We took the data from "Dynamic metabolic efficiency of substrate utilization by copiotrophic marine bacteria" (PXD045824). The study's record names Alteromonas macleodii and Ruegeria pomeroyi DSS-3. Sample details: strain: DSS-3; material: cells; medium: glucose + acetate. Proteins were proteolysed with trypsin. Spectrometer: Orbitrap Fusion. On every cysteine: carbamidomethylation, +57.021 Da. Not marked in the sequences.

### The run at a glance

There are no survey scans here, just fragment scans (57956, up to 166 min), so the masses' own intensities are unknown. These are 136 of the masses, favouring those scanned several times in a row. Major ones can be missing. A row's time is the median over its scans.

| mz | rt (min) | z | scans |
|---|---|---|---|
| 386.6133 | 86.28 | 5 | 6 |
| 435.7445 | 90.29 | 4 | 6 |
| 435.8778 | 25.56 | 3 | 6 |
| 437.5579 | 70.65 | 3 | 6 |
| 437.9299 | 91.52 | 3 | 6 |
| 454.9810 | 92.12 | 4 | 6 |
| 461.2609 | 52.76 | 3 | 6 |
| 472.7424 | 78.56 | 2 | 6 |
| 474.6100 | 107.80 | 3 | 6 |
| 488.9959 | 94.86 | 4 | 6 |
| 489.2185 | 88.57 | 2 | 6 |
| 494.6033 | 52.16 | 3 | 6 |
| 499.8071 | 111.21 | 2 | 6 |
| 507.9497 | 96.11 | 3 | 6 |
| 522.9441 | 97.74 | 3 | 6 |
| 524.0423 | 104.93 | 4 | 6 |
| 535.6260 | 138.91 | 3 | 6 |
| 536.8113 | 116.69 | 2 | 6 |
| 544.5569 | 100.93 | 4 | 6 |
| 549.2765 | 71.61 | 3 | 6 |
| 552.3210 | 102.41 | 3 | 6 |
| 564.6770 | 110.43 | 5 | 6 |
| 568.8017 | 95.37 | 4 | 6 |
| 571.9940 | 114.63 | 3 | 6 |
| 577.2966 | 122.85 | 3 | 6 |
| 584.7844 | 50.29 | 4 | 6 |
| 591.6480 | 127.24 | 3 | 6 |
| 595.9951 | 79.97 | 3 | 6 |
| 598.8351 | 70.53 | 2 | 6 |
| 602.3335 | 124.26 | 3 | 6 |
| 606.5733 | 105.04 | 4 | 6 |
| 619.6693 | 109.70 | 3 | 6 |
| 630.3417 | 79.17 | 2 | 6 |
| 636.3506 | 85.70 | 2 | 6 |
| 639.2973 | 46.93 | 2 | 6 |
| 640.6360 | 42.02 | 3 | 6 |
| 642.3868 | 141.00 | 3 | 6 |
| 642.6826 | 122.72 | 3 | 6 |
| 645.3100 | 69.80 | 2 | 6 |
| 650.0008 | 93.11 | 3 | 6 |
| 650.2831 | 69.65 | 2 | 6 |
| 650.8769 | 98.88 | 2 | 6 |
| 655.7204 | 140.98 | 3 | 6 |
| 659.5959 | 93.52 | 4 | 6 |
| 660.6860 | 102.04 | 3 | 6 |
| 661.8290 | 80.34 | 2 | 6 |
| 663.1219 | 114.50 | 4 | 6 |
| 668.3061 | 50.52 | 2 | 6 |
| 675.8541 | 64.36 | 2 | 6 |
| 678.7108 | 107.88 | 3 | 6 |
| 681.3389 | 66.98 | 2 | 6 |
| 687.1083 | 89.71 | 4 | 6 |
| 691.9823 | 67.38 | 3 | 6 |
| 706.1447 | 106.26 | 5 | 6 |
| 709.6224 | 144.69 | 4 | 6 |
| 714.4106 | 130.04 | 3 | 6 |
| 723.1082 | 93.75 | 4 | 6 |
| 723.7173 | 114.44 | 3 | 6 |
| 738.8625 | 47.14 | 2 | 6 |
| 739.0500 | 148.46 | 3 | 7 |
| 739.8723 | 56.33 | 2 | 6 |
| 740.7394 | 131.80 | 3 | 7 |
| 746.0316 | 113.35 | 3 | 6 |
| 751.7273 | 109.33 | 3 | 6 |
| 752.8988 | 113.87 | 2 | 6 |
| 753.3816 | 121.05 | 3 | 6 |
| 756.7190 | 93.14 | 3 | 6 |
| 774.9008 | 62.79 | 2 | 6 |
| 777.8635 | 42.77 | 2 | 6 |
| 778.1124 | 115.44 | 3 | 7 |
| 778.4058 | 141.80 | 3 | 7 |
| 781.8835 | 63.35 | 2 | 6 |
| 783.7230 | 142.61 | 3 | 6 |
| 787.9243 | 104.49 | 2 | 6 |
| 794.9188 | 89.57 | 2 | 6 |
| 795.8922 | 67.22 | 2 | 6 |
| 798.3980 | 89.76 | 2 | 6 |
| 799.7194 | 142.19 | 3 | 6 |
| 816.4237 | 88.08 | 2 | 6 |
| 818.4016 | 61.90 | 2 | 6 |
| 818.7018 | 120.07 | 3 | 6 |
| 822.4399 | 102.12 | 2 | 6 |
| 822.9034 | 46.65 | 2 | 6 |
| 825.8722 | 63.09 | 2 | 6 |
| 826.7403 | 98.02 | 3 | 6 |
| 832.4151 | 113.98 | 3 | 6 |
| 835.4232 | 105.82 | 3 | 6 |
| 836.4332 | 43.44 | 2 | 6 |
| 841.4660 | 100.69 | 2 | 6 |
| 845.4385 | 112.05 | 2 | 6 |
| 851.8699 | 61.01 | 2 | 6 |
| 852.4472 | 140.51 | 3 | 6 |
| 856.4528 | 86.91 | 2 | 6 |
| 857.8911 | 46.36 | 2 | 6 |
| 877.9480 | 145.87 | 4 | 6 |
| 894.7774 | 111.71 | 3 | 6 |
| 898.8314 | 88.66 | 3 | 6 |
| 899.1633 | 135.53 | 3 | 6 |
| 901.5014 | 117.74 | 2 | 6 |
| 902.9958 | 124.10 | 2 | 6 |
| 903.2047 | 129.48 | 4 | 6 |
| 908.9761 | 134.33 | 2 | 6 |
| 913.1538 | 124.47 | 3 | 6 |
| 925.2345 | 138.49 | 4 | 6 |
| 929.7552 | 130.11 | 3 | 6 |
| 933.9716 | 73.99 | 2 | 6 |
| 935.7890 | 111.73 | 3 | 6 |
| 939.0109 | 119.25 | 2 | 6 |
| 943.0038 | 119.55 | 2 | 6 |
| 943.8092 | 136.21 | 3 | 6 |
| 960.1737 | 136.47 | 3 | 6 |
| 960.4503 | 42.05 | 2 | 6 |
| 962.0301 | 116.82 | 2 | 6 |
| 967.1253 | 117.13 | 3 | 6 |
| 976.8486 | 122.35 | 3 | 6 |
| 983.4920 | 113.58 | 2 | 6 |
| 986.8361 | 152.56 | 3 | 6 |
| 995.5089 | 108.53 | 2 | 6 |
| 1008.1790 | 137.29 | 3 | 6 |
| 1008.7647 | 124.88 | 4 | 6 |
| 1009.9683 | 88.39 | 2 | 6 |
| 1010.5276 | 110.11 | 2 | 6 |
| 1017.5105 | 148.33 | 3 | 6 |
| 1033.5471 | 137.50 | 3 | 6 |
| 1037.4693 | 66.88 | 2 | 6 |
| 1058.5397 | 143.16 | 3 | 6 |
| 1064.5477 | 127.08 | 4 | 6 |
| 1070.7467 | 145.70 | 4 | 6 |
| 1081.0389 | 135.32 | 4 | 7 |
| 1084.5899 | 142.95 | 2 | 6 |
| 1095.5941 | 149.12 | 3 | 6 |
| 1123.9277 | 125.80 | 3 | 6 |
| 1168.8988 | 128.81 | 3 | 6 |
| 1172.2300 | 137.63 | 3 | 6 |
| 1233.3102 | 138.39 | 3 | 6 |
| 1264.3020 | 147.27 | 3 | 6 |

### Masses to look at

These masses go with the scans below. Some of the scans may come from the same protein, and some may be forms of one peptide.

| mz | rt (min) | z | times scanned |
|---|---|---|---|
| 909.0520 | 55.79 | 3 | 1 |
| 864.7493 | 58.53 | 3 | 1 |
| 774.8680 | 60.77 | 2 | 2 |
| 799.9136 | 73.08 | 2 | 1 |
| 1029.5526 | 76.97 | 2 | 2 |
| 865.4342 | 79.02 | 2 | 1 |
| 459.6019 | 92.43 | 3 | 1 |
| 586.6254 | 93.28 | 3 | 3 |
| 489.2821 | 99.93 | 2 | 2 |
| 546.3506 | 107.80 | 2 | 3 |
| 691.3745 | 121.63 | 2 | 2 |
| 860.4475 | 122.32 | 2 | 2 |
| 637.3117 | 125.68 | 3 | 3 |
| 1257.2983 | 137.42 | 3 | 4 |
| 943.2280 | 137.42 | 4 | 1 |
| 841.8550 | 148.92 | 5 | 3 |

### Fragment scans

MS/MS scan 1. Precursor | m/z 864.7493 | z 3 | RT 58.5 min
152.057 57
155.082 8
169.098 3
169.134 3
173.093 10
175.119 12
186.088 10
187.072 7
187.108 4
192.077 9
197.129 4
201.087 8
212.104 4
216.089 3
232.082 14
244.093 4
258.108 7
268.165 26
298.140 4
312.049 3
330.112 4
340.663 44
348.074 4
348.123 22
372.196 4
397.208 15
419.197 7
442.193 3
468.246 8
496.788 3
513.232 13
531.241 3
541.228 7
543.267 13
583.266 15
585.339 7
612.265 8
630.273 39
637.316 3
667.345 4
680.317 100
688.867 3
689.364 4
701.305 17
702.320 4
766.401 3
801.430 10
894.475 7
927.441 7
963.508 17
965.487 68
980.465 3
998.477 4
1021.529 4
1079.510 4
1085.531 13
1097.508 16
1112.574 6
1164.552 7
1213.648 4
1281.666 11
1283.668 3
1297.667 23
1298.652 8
Fragment assignments: -
Candidate peptides: unassigned

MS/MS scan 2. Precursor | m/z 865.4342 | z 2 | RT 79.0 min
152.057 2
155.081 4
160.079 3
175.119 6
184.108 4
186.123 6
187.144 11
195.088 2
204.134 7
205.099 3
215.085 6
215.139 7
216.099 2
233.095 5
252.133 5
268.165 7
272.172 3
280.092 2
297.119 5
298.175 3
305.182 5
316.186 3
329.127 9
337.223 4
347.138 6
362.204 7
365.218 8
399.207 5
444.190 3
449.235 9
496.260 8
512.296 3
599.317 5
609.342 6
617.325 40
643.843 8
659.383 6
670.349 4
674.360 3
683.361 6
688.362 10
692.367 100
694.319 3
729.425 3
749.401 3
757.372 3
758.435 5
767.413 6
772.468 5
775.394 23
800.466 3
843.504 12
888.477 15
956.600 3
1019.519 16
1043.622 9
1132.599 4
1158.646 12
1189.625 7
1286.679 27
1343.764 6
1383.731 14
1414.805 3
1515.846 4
Fragment assignments:
y2+ 204.13
y3+ 305.18
y4+ 362.20
y5+ 449.24
y7+ 617.33
y8+ 688.36
y9+ 775.39
y10+ 888.48
y11+ 1019.52
y12+ 1132.60
y13+ 1189.63
y14+ 1286.68
y14++ 643.84
y15+ 1383.73
y15++ 692.37
b2+ 233.10
b3+ 347.14
b4+ 444.19
y2-H2O+ 186.12
y7-H2O+ 599.32
y8-H2O+ 670.35
y15-H2O++ 683.36
b2-H2O+ 215.09
b3-H2O+ 329.13
b7-NH3+ 694.32
a2+ 205.10
int PG 155.08
int TN 216.10
int PPG 252.13
int PGL 268.17
int PPGL 365.22
int PGLM 399.21
int PPGLM 496.26
int PPGLMI 609.34
Candidate peptides:
  MTNPPGLMISAPASGTGK (99%)
Protein: Hydrogenobyrinate a,c-diamide synthase (cobB, Q5LPH6)

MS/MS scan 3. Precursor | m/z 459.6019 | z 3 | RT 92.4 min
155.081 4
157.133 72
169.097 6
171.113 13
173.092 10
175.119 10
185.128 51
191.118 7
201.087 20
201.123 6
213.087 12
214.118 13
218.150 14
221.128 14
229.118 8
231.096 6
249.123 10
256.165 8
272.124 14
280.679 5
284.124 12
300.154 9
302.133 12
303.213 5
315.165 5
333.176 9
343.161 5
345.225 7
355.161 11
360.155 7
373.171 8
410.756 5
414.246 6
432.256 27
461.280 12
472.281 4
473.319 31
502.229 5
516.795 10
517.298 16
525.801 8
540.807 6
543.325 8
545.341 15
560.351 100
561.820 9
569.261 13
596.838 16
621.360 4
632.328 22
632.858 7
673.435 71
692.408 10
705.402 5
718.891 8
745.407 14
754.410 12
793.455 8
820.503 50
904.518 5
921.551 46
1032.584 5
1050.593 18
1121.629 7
Fragment assignments:
y2+ 303.21
y4+ 473.32
y5+ 560.35
y5++ 280.68
y6+ 673.44
y7+ 820.50
y7++ 410.76
y8+ 921.55
y8++ 461.28
y9+ 1050.59
y9++ 525.80
y10+ 1121.63
y11++ 596.84
b2+ 185.13
b3+ 256.17
y5-NH3+ 543.33
y8-NH3+ 904.52
y9-H2O+ 1032.58
y9-H2O++ 516.80
a2+ 157.13
int AE-CO 173.09
int AE 201.09
int LS 201.12
int ET-H2O 213.09
int AAA 214.12
int TF-CO 221.13
int ET 231.10
int TF 249.12
int AAE 272.12
int AET-H2O 284.12
int AET 302.13
int AAAE 343.16
int AAET 373.17
int SGLR 414.25
Candidate peptides:
  LAAAETFLSGLRK (99%)
Protein: Hydrogenobyrinate a,c-diamide synthase (cobB, Q5LPH6)
Probable second peptide in the scan: GLLDALDAK (2+, m/z 458.26): b2+ 171.11, y2+ 218.15, y3+ 333.18, y5+ 517.30, y6+ 632.33, y7+ 745.41

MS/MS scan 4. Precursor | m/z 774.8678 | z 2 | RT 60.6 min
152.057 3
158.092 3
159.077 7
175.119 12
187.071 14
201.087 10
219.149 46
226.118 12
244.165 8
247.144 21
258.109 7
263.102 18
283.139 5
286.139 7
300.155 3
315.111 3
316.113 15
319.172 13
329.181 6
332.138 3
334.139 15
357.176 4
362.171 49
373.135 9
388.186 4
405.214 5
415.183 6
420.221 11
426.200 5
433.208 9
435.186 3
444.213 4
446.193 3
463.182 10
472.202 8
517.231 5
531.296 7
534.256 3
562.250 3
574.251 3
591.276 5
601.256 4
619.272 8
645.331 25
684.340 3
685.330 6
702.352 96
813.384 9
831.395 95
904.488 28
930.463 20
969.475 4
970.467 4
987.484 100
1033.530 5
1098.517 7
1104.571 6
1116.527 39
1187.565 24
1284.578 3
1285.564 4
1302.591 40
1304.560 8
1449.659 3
Fragment assignments:
y1+ 175.12
y3+ 319.17
y4+ 420.22
y6+ 645.33
y7+ 702.35
y8+ 831.40
y9+ 930.46
y10+ 987.48
y11+ 1116.53
y12+ 1187.57
y13+ 1302.59
y14+ 1449.66
b2+ 247.14
b3+ 362.17
b4+ 433.21
b5+ 562.25
b6+ 619.27
y1-NH3+ 158.09
y7-H2O+ 684.34
y7-NH3+ 685.33
y8-H2O+ 813.38
y10-H2O+ 969.48
y10-NH3+ 970.47
y11-H2O+ 1098.52
y13-H2O+ 1284.58
y13-NH3+ 1285.56
b6-H2O+ 601.26
a2+ 219.15
a4+ 405.21
a5+ 534.26
a6+ 591.28
int TG 159.08
int DA 187.07
int AE 201.09
int PQ 226.12
int AEG 258.11
int FD 263.10
int GPQ 283.14
int EGV 286.14
int DAE 316.11
int FDA 334.14
int AEGV 357.18
int DAEG 373.14
int EGVE 415.18
int FDAE 463.18
Candidate peptides:
  VFDAEGVEGPQTGSR (99%)
Protein: Hydrogenobyrinate a,c-diamide synthase (cobB, Q5LPH6)
Probable second peptide in the scan: CGPQAEPPITYGTR (2+, m/z 773.87): b3+ 315.11, y8+ 904.49, y9+ 1033.53, y10+ 1104.57

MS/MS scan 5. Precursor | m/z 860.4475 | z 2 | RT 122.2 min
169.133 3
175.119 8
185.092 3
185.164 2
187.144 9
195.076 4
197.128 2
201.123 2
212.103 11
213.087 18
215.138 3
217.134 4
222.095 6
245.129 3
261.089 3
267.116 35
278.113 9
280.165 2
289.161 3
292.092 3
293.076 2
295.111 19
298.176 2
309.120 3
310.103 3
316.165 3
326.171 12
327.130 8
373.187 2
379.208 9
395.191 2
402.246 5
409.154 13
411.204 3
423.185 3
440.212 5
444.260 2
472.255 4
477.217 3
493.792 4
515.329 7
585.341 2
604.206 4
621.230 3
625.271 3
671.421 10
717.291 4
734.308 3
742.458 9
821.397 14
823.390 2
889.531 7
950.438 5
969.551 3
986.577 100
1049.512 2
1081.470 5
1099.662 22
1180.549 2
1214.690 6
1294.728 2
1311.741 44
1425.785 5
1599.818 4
Fragment assignments:
y1+ 175.12
y2+ 289.16
y3+ 402.25
y4+ 515.33
y6+ 671.42
y7+ 742.46
y8+ 889.53
y9+ 986.58
y9++ 493.79
y10+ 1099.66
y11+ 1214.69
y12+ 1311.74
y13+ 1425.79
b2+ 295.11
b3+ 409.15
b5+ 621.23
y9-NH3+ 969.55
b5-NH3+ 604.21
b6-NH3+ 717.29
a2+ 267.12
int PD-CO 185.09
int NP 212.10
int PD 213.09
int PF-CO 217.13
int PF 245.13
int YN 278.11
int PFA 316.17
int PDL 326.17
int NPD 327.13
int PFAG 373.19
int NPDL 440.21
int PFAGV 472.26
int PFAGVI 585.34
Candidate peptides:
  MYNPDLPFAGVILNR (99%)
Protein: Hydrogenobyrinate a,c-diamide synthase (cobB, Q5LPH6)

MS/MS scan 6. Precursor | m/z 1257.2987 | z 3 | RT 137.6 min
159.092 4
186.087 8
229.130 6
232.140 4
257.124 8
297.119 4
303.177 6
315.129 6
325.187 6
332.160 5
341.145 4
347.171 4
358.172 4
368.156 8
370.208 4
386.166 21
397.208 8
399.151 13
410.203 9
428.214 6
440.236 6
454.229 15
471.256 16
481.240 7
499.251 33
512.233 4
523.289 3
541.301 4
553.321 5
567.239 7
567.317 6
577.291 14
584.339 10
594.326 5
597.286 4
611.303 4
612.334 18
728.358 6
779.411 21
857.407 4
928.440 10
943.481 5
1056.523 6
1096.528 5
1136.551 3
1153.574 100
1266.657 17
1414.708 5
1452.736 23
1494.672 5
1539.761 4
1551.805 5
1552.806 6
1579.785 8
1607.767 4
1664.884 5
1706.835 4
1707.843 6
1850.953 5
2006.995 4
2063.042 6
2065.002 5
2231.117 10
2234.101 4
Fragment assignments:
y2+ 232.14
y3+ 303.18
y4+ 440.24
y5+ 553.32
y7+ 779.41
y10+ 1056.52
y11+ 1153.57
y11++ 577.29
y12+ 1266.66
y13+ 1452.74
y14+ 1551.81
y15+ 1664.88
y17+ 1850.95
y19+ 2063.04
y21+ 2231.12
y30++ 1579.79
b3+ 186.09
b4+ 257.12
b5+ 386.17
b6+ 499.25
b7+ 612.33
b10+ 943.48
b16+ 1539.76
b18+ 1707.84
y11-NH3+ 1136.55
b5-H2O+ 368.16
b6-H2O+ 481.24
b7-H2O+ 594.33
a4+ 229.13
a5+ 358.17
a6+ 471.26
a7+ 584.34
int GGAE 315.13
int LPGG 325.19
int PFS 332.16
int PLAD 397.21
int PDAD 399.15
int PDADL 512.23
int PAPDAD 567.24
int PLADEA 597.29
int PDADLV 611.30
imm. W 159.09
y14+ iso1 1552.81
Candidate peptides:
  AGGAEILPFSPLADEAPAPDADLVWLPGGYPELHAGR (99%)
Protein: Hydrogenobyrinate a,c-diamide synthase (cobB, Q5LPH6)

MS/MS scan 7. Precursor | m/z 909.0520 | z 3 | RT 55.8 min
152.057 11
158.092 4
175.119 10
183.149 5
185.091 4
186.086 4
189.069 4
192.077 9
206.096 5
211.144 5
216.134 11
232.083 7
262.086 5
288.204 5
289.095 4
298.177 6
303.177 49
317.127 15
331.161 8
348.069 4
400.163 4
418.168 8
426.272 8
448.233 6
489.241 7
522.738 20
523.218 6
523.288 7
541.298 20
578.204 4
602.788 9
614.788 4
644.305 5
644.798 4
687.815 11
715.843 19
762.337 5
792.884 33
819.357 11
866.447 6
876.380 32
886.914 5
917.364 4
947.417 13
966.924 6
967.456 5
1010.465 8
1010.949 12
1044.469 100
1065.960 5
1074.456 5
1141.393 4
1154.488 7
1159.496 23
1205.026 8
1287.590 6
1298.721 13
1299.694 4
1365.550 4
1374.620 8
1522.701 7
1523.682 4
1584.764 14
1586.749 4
Fragment assignments:
y1+ 175.12
y3+ 303.18
y5+ 489.24
y8+ 762.34
y9+ 819.36
y10+ 876.38
y11+ 947.42
y12+ 1044.47
y12++ 522.74
y13+ 1159.50
y14+ 1287.59
y14++ 644.31
y15+ 1374.62
y15++ 687.82
y17+ 1584.76
y17++ 792.88
y19++ 886.91
y20++ 966.92
b2+ 189.07
b3+ 317.13
b5+ 578.20
b10+ 1141.39
y1-NH3+ 158.09
y22-NH3++ 1065.96
b4-H2O+ 400.16
int PL-CO 183.15
int GQ 186.09
int PL 211.14
int SK 216.13
int TC 262.09
int CQ 289.10
int PLS 298.18
int SKD 331.16
int PLSK 426.27
int PLSKD 541.30
Candidate peptides:
  MGQTCQSCGMPLSKDPAGGGSEADGAR (99%)
Protein: Putative zinc ribbon domain-containing protein (SPO0961, Q5LUU1)

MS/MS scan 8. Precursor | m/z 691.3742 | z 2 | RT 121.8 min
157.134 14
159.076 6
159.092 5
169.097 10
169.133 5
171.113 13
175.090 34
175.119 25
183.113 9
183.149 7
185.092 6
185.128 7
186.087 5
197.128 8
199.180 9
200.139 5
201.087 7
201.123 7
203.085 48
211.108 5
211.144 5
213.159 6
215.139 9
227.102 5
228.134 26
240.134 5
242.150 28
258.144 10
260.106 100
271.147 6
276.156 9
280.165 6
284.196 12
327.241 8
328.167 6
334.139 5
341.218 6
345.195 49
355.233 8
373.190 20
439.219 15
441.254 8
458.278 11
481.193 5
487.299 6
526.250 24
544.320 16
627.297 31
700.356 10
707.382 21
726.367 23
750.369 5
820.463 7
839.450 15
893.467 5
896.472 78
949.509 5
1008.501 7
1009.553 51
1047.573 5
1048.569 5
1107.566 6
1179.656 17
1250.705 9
Fragment assignments:
y2+ 276.16
y3+ 439.22
y4+ 526.25
y5+ 627.30
y6+ 726.37
y7+ 839.45
y8+ 896.47
y9+ 1009.55
y11+ 1179.66
y12+ 1250.71
b2+ 203.09
b3+ 260.11
b4+ 373.19
y2-H2O+ 258.14
a2+ 175.09
a4+ 345.20
int GL 171.11
int VT-H2O 183.11
int VT 201.12
int LV 213.16
int AGL 242.15
int GLL 284.20
int GLLG 341.22
int AGLL 355.23
int TSYE 481.19
Candidate peptides:
  MAGLLGLVTSYEK (99%)
Protein: Hydrogenobyrinate a,c-diamide synthase (cobB, Q5LPH6)

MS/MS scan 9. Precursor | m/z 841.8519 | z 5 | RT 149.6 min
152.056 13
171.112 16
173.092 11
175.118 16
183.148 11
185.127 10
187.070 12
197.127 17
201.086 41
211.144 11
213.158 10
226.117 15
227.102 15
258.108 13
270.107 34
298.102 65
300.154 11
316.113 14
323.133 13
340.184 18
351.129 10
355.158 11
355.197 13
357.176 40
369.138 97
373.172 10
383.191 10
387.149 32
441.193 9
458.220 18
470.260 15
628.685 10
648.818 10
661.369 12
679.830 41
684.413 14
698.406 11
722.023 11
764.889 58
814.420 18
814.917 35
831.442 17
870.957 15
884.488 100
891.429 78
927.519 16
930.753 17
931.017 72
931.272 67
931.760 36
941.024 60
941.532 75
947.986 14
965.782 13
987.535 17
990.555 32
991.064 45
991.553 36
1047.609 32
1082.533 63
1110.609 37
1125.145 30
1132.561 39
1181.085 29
Fragment assignments: -
Candidate peptides: unknown

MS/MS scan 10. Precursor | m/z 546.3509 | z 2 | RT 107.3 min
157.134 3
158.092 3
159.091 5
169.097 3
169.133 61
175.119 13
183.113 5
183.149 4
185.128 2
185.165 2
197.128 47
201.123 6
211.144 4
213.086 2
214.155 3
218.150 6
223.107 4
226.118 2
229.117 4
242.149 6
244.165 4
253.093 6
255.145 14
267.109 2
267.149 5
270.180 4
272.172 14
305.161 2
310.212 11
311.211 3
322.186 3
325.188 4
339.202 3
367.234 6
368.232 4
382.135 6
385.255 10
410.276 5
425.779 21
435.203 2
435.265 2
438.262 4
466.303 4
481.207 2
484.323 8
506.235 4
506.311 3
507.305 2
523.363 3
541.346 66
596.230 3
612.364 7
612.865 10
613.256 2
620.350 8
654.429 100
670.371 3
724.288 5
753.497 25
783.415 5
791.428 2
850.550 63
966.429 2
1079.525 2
Fragment assignments:
y1+ 175.12
y2+ 272.17
y3+ 385.26
y4+ 484.32
y5+ 541.35
y6+ 654.43
y7+ 753.50
y8+ 850.55
y8++ 425.78
b3+ 242.15
b4+ 339.20
y1-NH3+ 158.09
y2-NH3+ 255.15
y3-NH3+ 368.23
a3+ 214.16
int PV-CO 169.13
int LP-CO 183.15
int PV 197.13
int LP 211.14
int VLG 270.18
int LPV 310.21
int GLPV 367.23
int PVLGV 466.30
Candidate peptides:
  AGLPVLGVLPR (99%)
Protein: Hydrogenobyrinate a,c-diamide synthase (cobB, Q5LPH6)

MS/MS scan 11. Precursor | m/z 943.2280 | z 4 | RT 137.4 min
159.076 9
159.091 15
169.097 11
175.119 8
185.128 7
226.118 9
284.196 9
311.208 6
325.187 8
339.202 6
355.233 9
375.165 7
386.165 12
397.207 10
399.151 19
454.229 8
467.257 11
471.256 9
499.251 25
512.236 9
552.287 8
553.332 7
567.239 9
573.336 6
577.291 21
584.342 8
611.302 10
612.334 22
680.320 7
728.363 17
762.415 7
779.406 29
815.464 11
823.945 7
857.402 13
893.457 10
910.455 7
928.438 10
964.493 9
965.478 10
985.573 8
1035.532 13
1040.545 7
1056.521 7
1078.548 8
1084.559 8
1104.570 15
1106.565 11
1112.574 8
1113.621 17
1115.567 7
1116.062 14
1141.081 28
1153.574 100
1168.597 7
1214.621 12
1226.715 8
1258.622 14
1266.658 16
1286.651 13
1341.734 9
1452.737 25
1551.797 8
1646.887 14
The same neutral mass as scan 6, in a different charge state and at about the same time. Recurring here: that scan's b6+, b7+, y10+, y11+, y11++, y12+, y13+ and y14+.
Fragment assignments:
y1+ 175.12
y10+ 1056.52
y11+ 1153.57
y11++ 577.29
y12+ 1266.66
y13+ 1452.74
y14+ 1551.80
y21++ 1116.06
y35+++ 1214.62
b5+ 386.17
b6+ 499.25
b7+ 612.33
b11+ 1040.55
y15-H2O+ 1646.89
y15-H2O++ 823.95
a6+ 471.26
a7+ 584.34
int AP 169.10
int LA 185.13
int LPGG 325.19
int PGGY 375.17
int PLAD 397.21
int PDAD 399.15
int PDADL 512.24
int PAPDAD 567.24
int PDADLV 611.30
imm. W 159.09
Candidate peptides:
  AGGAEILPFSPLADEAPAPDADLVWLPGGYPELHAGR (90%)
Protein: Hydrogenobyrinate a,c-diamide synthase (cobB, Q5LPH6)
Probable second peptide in the scan: TGVGSFGGSFANTPAHDLGAAVLEAVVER (3+, m/z 943.81): b2+ 159.08, y5+ 573.34, y7+ 815.46, y9+ 985.57, y11+ 1113.62, y12+ 1226.72, y13+ 1341.73

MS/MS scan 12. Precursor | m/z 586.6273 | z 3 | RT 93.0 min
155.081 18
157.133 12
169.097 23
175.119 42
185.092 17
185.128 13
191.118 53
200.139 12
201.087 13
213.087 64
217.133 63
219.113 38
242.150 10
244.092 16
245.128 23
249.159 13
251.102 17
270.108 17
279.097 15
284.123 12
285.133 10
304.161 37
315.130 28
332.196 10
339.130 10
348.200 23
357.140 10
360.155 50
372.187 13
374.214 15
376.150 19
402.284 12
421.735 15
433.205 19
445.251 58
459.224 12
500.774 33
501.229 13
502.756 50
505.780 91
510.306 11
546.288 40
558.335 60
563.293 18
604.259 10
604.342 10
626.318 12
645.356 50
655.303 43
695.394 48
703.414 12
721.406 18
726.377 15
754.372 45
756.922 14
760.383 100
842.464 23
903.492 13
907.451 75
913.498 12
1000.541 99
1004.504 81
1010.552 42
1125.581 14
Fragment assignments:
y1+ 175.12
y4+ 374.21
y5+ 445.25
y6+ 558.34
y7+ 695.39
y7++ 348.20
y8+ 842.46
y8++ 421.74
y9+ 913.50
y10+ 1010.55
y10++ 505.78
y11+ 1125.58
y11++ 563.29
b4+ 357.14
b4-H2O+ 339.13
int GPD 270.11
int DPA 284.12
int PDY 376.15
int PDYID 604.26
Candidate peptides:
  SGPDYIDPAFHLAAAGR (99%)
Protein: Hydrogenobyrinate a,c-diamide synthase (cobB, Q5LPH6)
Probable second peptide in the scan: GAKDEPGVPFDVLEER (3+, m/z 586.63): y2+ 304.16, b4+ 372.19, y3+ 433.21, b5+ 501.23, y4+ 546.29, y5+ 645.36, b7+ 655.30, b8+ 754.37, y6+ 760.38, y7+ 907.45, y8+ 1004.50

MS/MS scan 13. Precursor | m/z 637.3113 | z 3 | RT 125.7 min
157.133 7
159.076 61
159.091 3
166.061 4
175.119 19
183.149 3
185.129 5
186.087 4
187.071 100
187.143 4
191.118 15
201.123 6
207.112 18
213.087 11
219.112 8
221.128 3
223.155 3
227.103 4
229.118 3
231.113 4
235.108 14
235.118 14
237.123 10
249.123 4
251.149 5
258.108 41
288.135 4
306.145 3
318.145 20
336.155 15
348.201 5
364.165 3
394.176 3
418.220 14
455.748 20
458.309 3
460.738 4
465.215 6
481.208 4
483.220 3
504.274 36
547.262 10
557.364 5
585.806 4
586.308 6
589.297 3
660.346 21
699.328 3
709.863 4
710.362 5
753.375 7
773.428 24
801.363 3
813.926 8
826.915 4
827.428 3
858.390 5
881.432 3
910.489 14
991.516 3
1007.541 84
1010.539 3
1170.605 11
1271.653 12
Fragment assignments:
y1+ 175.12
y3+ 418.22
y4+ 547.26
y5+ 660.35
y6+ 773.43
y7+ 910.49
y7++ 455.75
y8+ 1007.54
y8++ 504.27
y9+ 1170.61
y9++ 585.81
y10+ 1271.65
y11++ 709.86
y12++ 753.38
y13++ 826.92
b2+ 187.07
b3+ 258.11
a2+ 159.08
int AF-CO 191.12
int FS-CO 207.11
int AF 219.11
int FT-CO 221.13
int HL-CO 223.16
int FT-H2O 231.11
int FS 235.11
int PH 235.12
int FT 249.12
int HL 251.15
int AFS-H2O 288.14
int AFS 306.15
int SFT-H2O 318.15
int SFT 336.16
int PHL 348.20
int FSFT 483.22
imm. W 159.09
y9++ iso1 586.31
y11++ iso1 710.36
Candidate peptides:
  DAAFSFTYPHLLEGWR (99%)
Protein: Hydrogenobyrinate a,c-diamide synthase (cobB, Q5LPH6)

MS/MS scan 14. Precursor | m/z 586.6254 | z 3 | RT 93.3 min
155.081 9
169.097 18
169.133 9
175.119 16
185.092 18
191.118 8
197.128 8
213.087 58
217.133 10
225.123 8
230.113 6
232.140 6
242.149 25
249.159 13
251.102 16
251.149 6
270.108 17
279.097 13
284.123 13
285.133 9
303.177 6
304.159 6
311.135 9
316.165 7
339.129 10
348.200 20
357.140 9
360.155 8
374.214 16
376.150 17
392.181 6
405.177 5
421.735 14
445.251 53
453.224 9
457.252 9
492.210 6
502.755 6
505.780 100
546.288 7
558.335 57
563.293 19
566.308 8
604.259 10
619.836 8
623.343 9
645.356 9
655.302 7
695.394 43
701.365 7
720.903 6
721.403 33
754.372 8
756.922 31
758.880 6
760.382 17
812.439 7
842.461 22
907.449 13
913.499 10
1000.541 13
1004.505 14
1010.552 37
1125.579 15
The same precursor as scan 12 and at about the same time. Recurring here: scan 12's y7++, y8+, y8++, y9+, y10+, y10++, y11+ and y11++.
Fragment assignments:
y1+ 175.12
y2+ 232.14
y3+ 303.18
y4+ 374.21
y5+ 445.25
y6+ 558.34
y7+ 695.39
y7++ 348.20
y8+ 842.46
y8++ 421.74
y9+ 913.50
y9++ 457.25
y10+ 1010.55
y10++ 505.78
y11+ 1125.58
y11++ 563.29
y12++ 619.84
y13++ 701.37
y14++ 758.88
b4+ 357.14
b4-H2O+ 339.13
int GP 155.08
int PA 169.10
int PD-CO 185.09
int PD 213.09
int DY-CO 251.10
int HL 251.15
int GPD 270.11
int DY 279.10
int DPA 284.12
int FH 285.13
int PAF 316.17
int PDY 376.15
int DYI 392.18
int PAFH 453.22
int PAFHL 566.31
int PDYID 604.26
Candidate peptides:
  SGPDYIDPAFHLAAAGR (99%)
Protein: Hydrogenobyrinate a,c-diamide synthase (cobB, Q5LPH6)

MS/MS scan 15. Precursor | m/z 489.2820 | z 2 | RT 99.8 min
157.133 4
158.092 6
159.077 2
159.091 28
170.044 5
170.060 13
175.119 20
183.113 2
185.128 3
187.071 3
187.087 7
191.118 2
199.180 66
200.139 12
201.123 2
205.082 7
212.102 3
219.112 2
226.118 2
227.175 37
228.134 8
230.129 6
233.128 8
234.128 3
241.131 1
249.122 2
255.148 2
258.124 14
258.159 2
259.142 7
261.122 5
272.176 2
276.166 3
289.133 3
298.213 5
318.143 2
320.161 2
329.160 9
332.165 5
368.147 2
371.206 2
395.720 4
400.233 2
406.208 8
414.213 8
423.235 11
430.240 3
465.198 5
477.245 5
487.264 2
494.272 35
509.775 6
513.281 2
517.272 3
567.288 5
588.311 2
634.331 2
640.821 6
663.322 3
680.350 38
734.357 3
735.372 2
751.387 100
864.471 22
Fragment assignments:
y1+ 175.12
y2+ 276.17
y3+ 423.24
y4+ 494.27
y5+ 680.35
y6+ 751.39
y7+ 864.47
b2+ 227.18
b3+ 298.21
y1-NH3+ 158.09
y2-H2O+ 258.16
y2-NH3+ 259.14
y3-NH3+ 406.21
y4-NH3+ 477.25
y5-NH3+ 663.32
y5-NH3++ 332.17
y6-NH3+ 734.36
a2+ 199.18
int LA-CO 157.13
int LA 185.13
int AF-CO 191.12
int AF 219.11
int AW-CO 230.13
int FT 249.12
int AW 258.12
int AFT 320.16
int AWA 329.16
int LAW 371.21
imm. W 159.09
Candidate peptides:
  ILAWAFTR (99%)
Protein: Putative zinc ribbon domain-containing protein (SPO0961, Q5LUU1)

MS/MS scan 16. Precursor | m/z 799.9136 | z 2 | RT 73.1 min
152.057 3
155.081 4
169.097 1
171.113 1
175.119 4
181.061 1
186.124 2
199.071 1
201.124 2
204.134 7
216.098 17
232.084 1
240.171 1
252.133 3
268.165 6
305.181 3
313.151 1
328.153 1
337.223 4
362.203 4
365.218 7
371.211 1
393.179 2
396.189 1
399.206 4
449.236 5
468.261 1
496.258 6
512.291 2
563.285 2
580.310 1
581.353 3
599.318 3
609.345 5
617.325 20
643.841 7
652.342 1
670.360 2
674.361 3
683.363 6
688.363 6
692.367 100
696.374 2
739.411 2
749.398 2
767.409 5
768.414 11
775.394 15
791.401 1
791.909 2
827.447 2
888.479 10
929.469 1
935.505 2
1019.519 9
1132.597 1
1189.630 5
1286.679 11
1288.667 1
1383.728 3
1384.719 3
Relative to scan 2, the neutral mass is about 131.04 Da lighter. Shared peaks include scan 2's y10+, y11+, y12+, y13+, y14+, y14++, y15+ and y15++. Shifted by that mass: that scan's b3+ to 216.10 (b2+ here), b4+ to 313.15 (b3+ here).
Fragment assignments:
y2+ 204.13
y3+ 305.18
y4+ 362.20
y5+ 449.24
y7+ 617.33
y8+ 688.36
y9+ 775.39
y10+ 888.48
y11+ 1019.52
y12+ 1132.60
y13+ 1189.63
y14+ 1286.68
y14++ 643.84
y15+ 1383.73
y15++ 692.37
b2+ 216.10
b3+ 313.15
b6+ 580.31
y2-H2O+ 186.12
y7-H2O+ 599.32
y15-H2O++ 683.36
b2-NH3+ 199.07
b4-NH3+ 393.18
b6-NH3+ 563.29
precursor-NH3++ 791.40
int PG 155.08
int AP 169.10
int GL 171.11
int IS 201.12
int PPG 252.13
int PGL 268.17
int PPGL 365.22
int PGLM 399.21
int PPGLM 496.26
int PGLMI 512.29
int PPGLMI 609.35
precursor-NH3++ iso1 791.91
y15+ iso1 1384.72
Candidate peptides:
  TNPPGLMISAPASGTGK (99%)
Protein: Hydrogenobyrinate a,c-diamide synthase (cobB, Q5LPH6)

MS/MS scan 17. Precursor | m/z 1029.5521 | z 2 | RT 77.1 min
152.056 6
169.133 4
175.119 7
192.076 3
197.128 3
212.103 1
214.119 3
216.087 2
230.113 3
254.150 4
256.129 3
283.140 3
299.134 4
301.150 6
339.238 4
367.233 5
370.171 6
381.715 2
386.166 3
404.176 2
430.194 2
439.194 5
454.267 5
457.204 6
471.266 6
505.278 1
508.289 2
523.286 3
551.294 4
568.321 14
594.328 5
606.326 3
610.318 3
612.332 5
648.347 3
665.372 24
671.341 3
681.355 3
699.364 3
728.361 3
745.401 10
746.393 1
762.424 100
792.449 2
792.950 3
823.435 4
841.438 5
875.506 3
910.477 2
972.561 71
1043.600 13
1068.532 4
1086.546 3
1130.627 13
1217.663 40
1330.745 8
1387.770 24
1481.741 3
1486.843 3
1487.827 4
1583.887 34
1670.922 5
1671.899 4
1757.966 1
Fragment assignments:
y1+ 175.12
y4+ 471.27
y5+ 568.32
y6+ 665.37
y7+ 762.42
y8+ 875.51
y9+ 972.56
y10+ 1043.60
y11+ 1130.63
y12+ 1217.66
y13+ 1330.75
y14+ 1387.77
y15+ 1486.84
y16+ 1583.89
y16++ 792.45
y17+ 1670.92
y18+ 1757.97
b3+ 214.12
b4+ 301.15
b8+ 671.34
b9+ 728.36
b10+ 841.44
b13+ 1086.55
y5-NH3+ 551.29
y6-NH3+ 648.35
y7-NH3+ 745.40
b4-H2O+ 283.14
b5-H2O+ 370.17
b6-H2O+ 457.20
b10-H2O+ 823.44
b13-H2O+ 1068.53
int PV-CO 169.13
int PV 197.13
int AAS-H2O 212.10
int AAS 230.11
int PVG 254.15
int SAP 256.13
int PVGL 367.23
int PVGLS 454.27
y16++ iso1 792.95
Candidate peptides:
  AAASSSPVGLSSAPLPPPPAQR (99%)
Protein: Hydrogenobyrinate a,c-diamide synthase (cobB, Q5LPH6)

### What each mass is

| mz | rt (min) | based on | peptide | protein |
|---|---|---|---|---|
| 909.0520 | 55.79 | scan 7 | MGQTCQSCGMPLSKDPAGGGSEADGAR | Putative zinc ribbon domain-containing protein (Q5LUU1) |
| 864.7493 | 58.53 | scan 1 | no label | - |
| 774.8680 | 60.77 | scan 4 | VFDAEGVEGPQTGSR | cobB |
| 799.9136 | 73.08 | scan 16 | TNPPGLMISAPASGTGK | cobB |
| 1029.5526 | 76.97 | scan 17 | AAASSSPVGLSSAPLPPPPAQR | cobB |
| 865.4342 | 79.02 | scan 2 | MTNPPGLMISAPASGTGK | cobB |
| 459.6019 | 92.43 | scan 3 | LAAAETFLSGLRK | cobB |
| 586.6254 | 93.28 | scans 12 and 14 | SGPDYIDPAFHLAAAGR | cobB |
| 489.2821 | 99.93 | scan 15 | ILAWAFTR | Putative zinc ribbon domain-containing protein (Q5LUU1) |
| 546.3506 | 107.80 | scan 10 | AGLPVLGVLPR | cobB |
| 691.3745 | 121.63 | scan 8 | MAGLLGLVTSYEK | cobB |
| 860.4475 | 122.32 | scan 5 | MYNPDLPFAGVILNR | cobB |
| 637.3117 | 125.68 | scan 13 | DAAFSFTYPHLLEGWR | cobB |
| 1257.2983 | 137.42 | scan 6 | AGGAEILPFSPLADEAPAPDADLVWLPGGYPELHAGR | cobB |
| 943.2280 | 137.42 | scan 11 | AGGAEILPFSPLADEAPAPDADLVWLPGGYPELHAGR | cobB |
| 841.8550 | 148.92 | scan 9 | no label | - |

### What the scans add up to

- Scans 2, 3, 4, 5, 6, 8, 10, 11, 12, 13, 14, 16 and 17: 11 peptides of Hydrogenobyrinate a,c-diamide synthase (cobB, Q5LPH6). These scans cover residues 1-18, 41-57, 141-155, 172-182, 226-247, 253-318, 349-361 and 407-421 of its 438 residues.
- Scans 7 and 15: 2 peptides of Putative zinc ribbon domain-containing protein (SPO0961, Q5LUU1). These scans cover residues 1-27 and 67-74 of its 85 residues.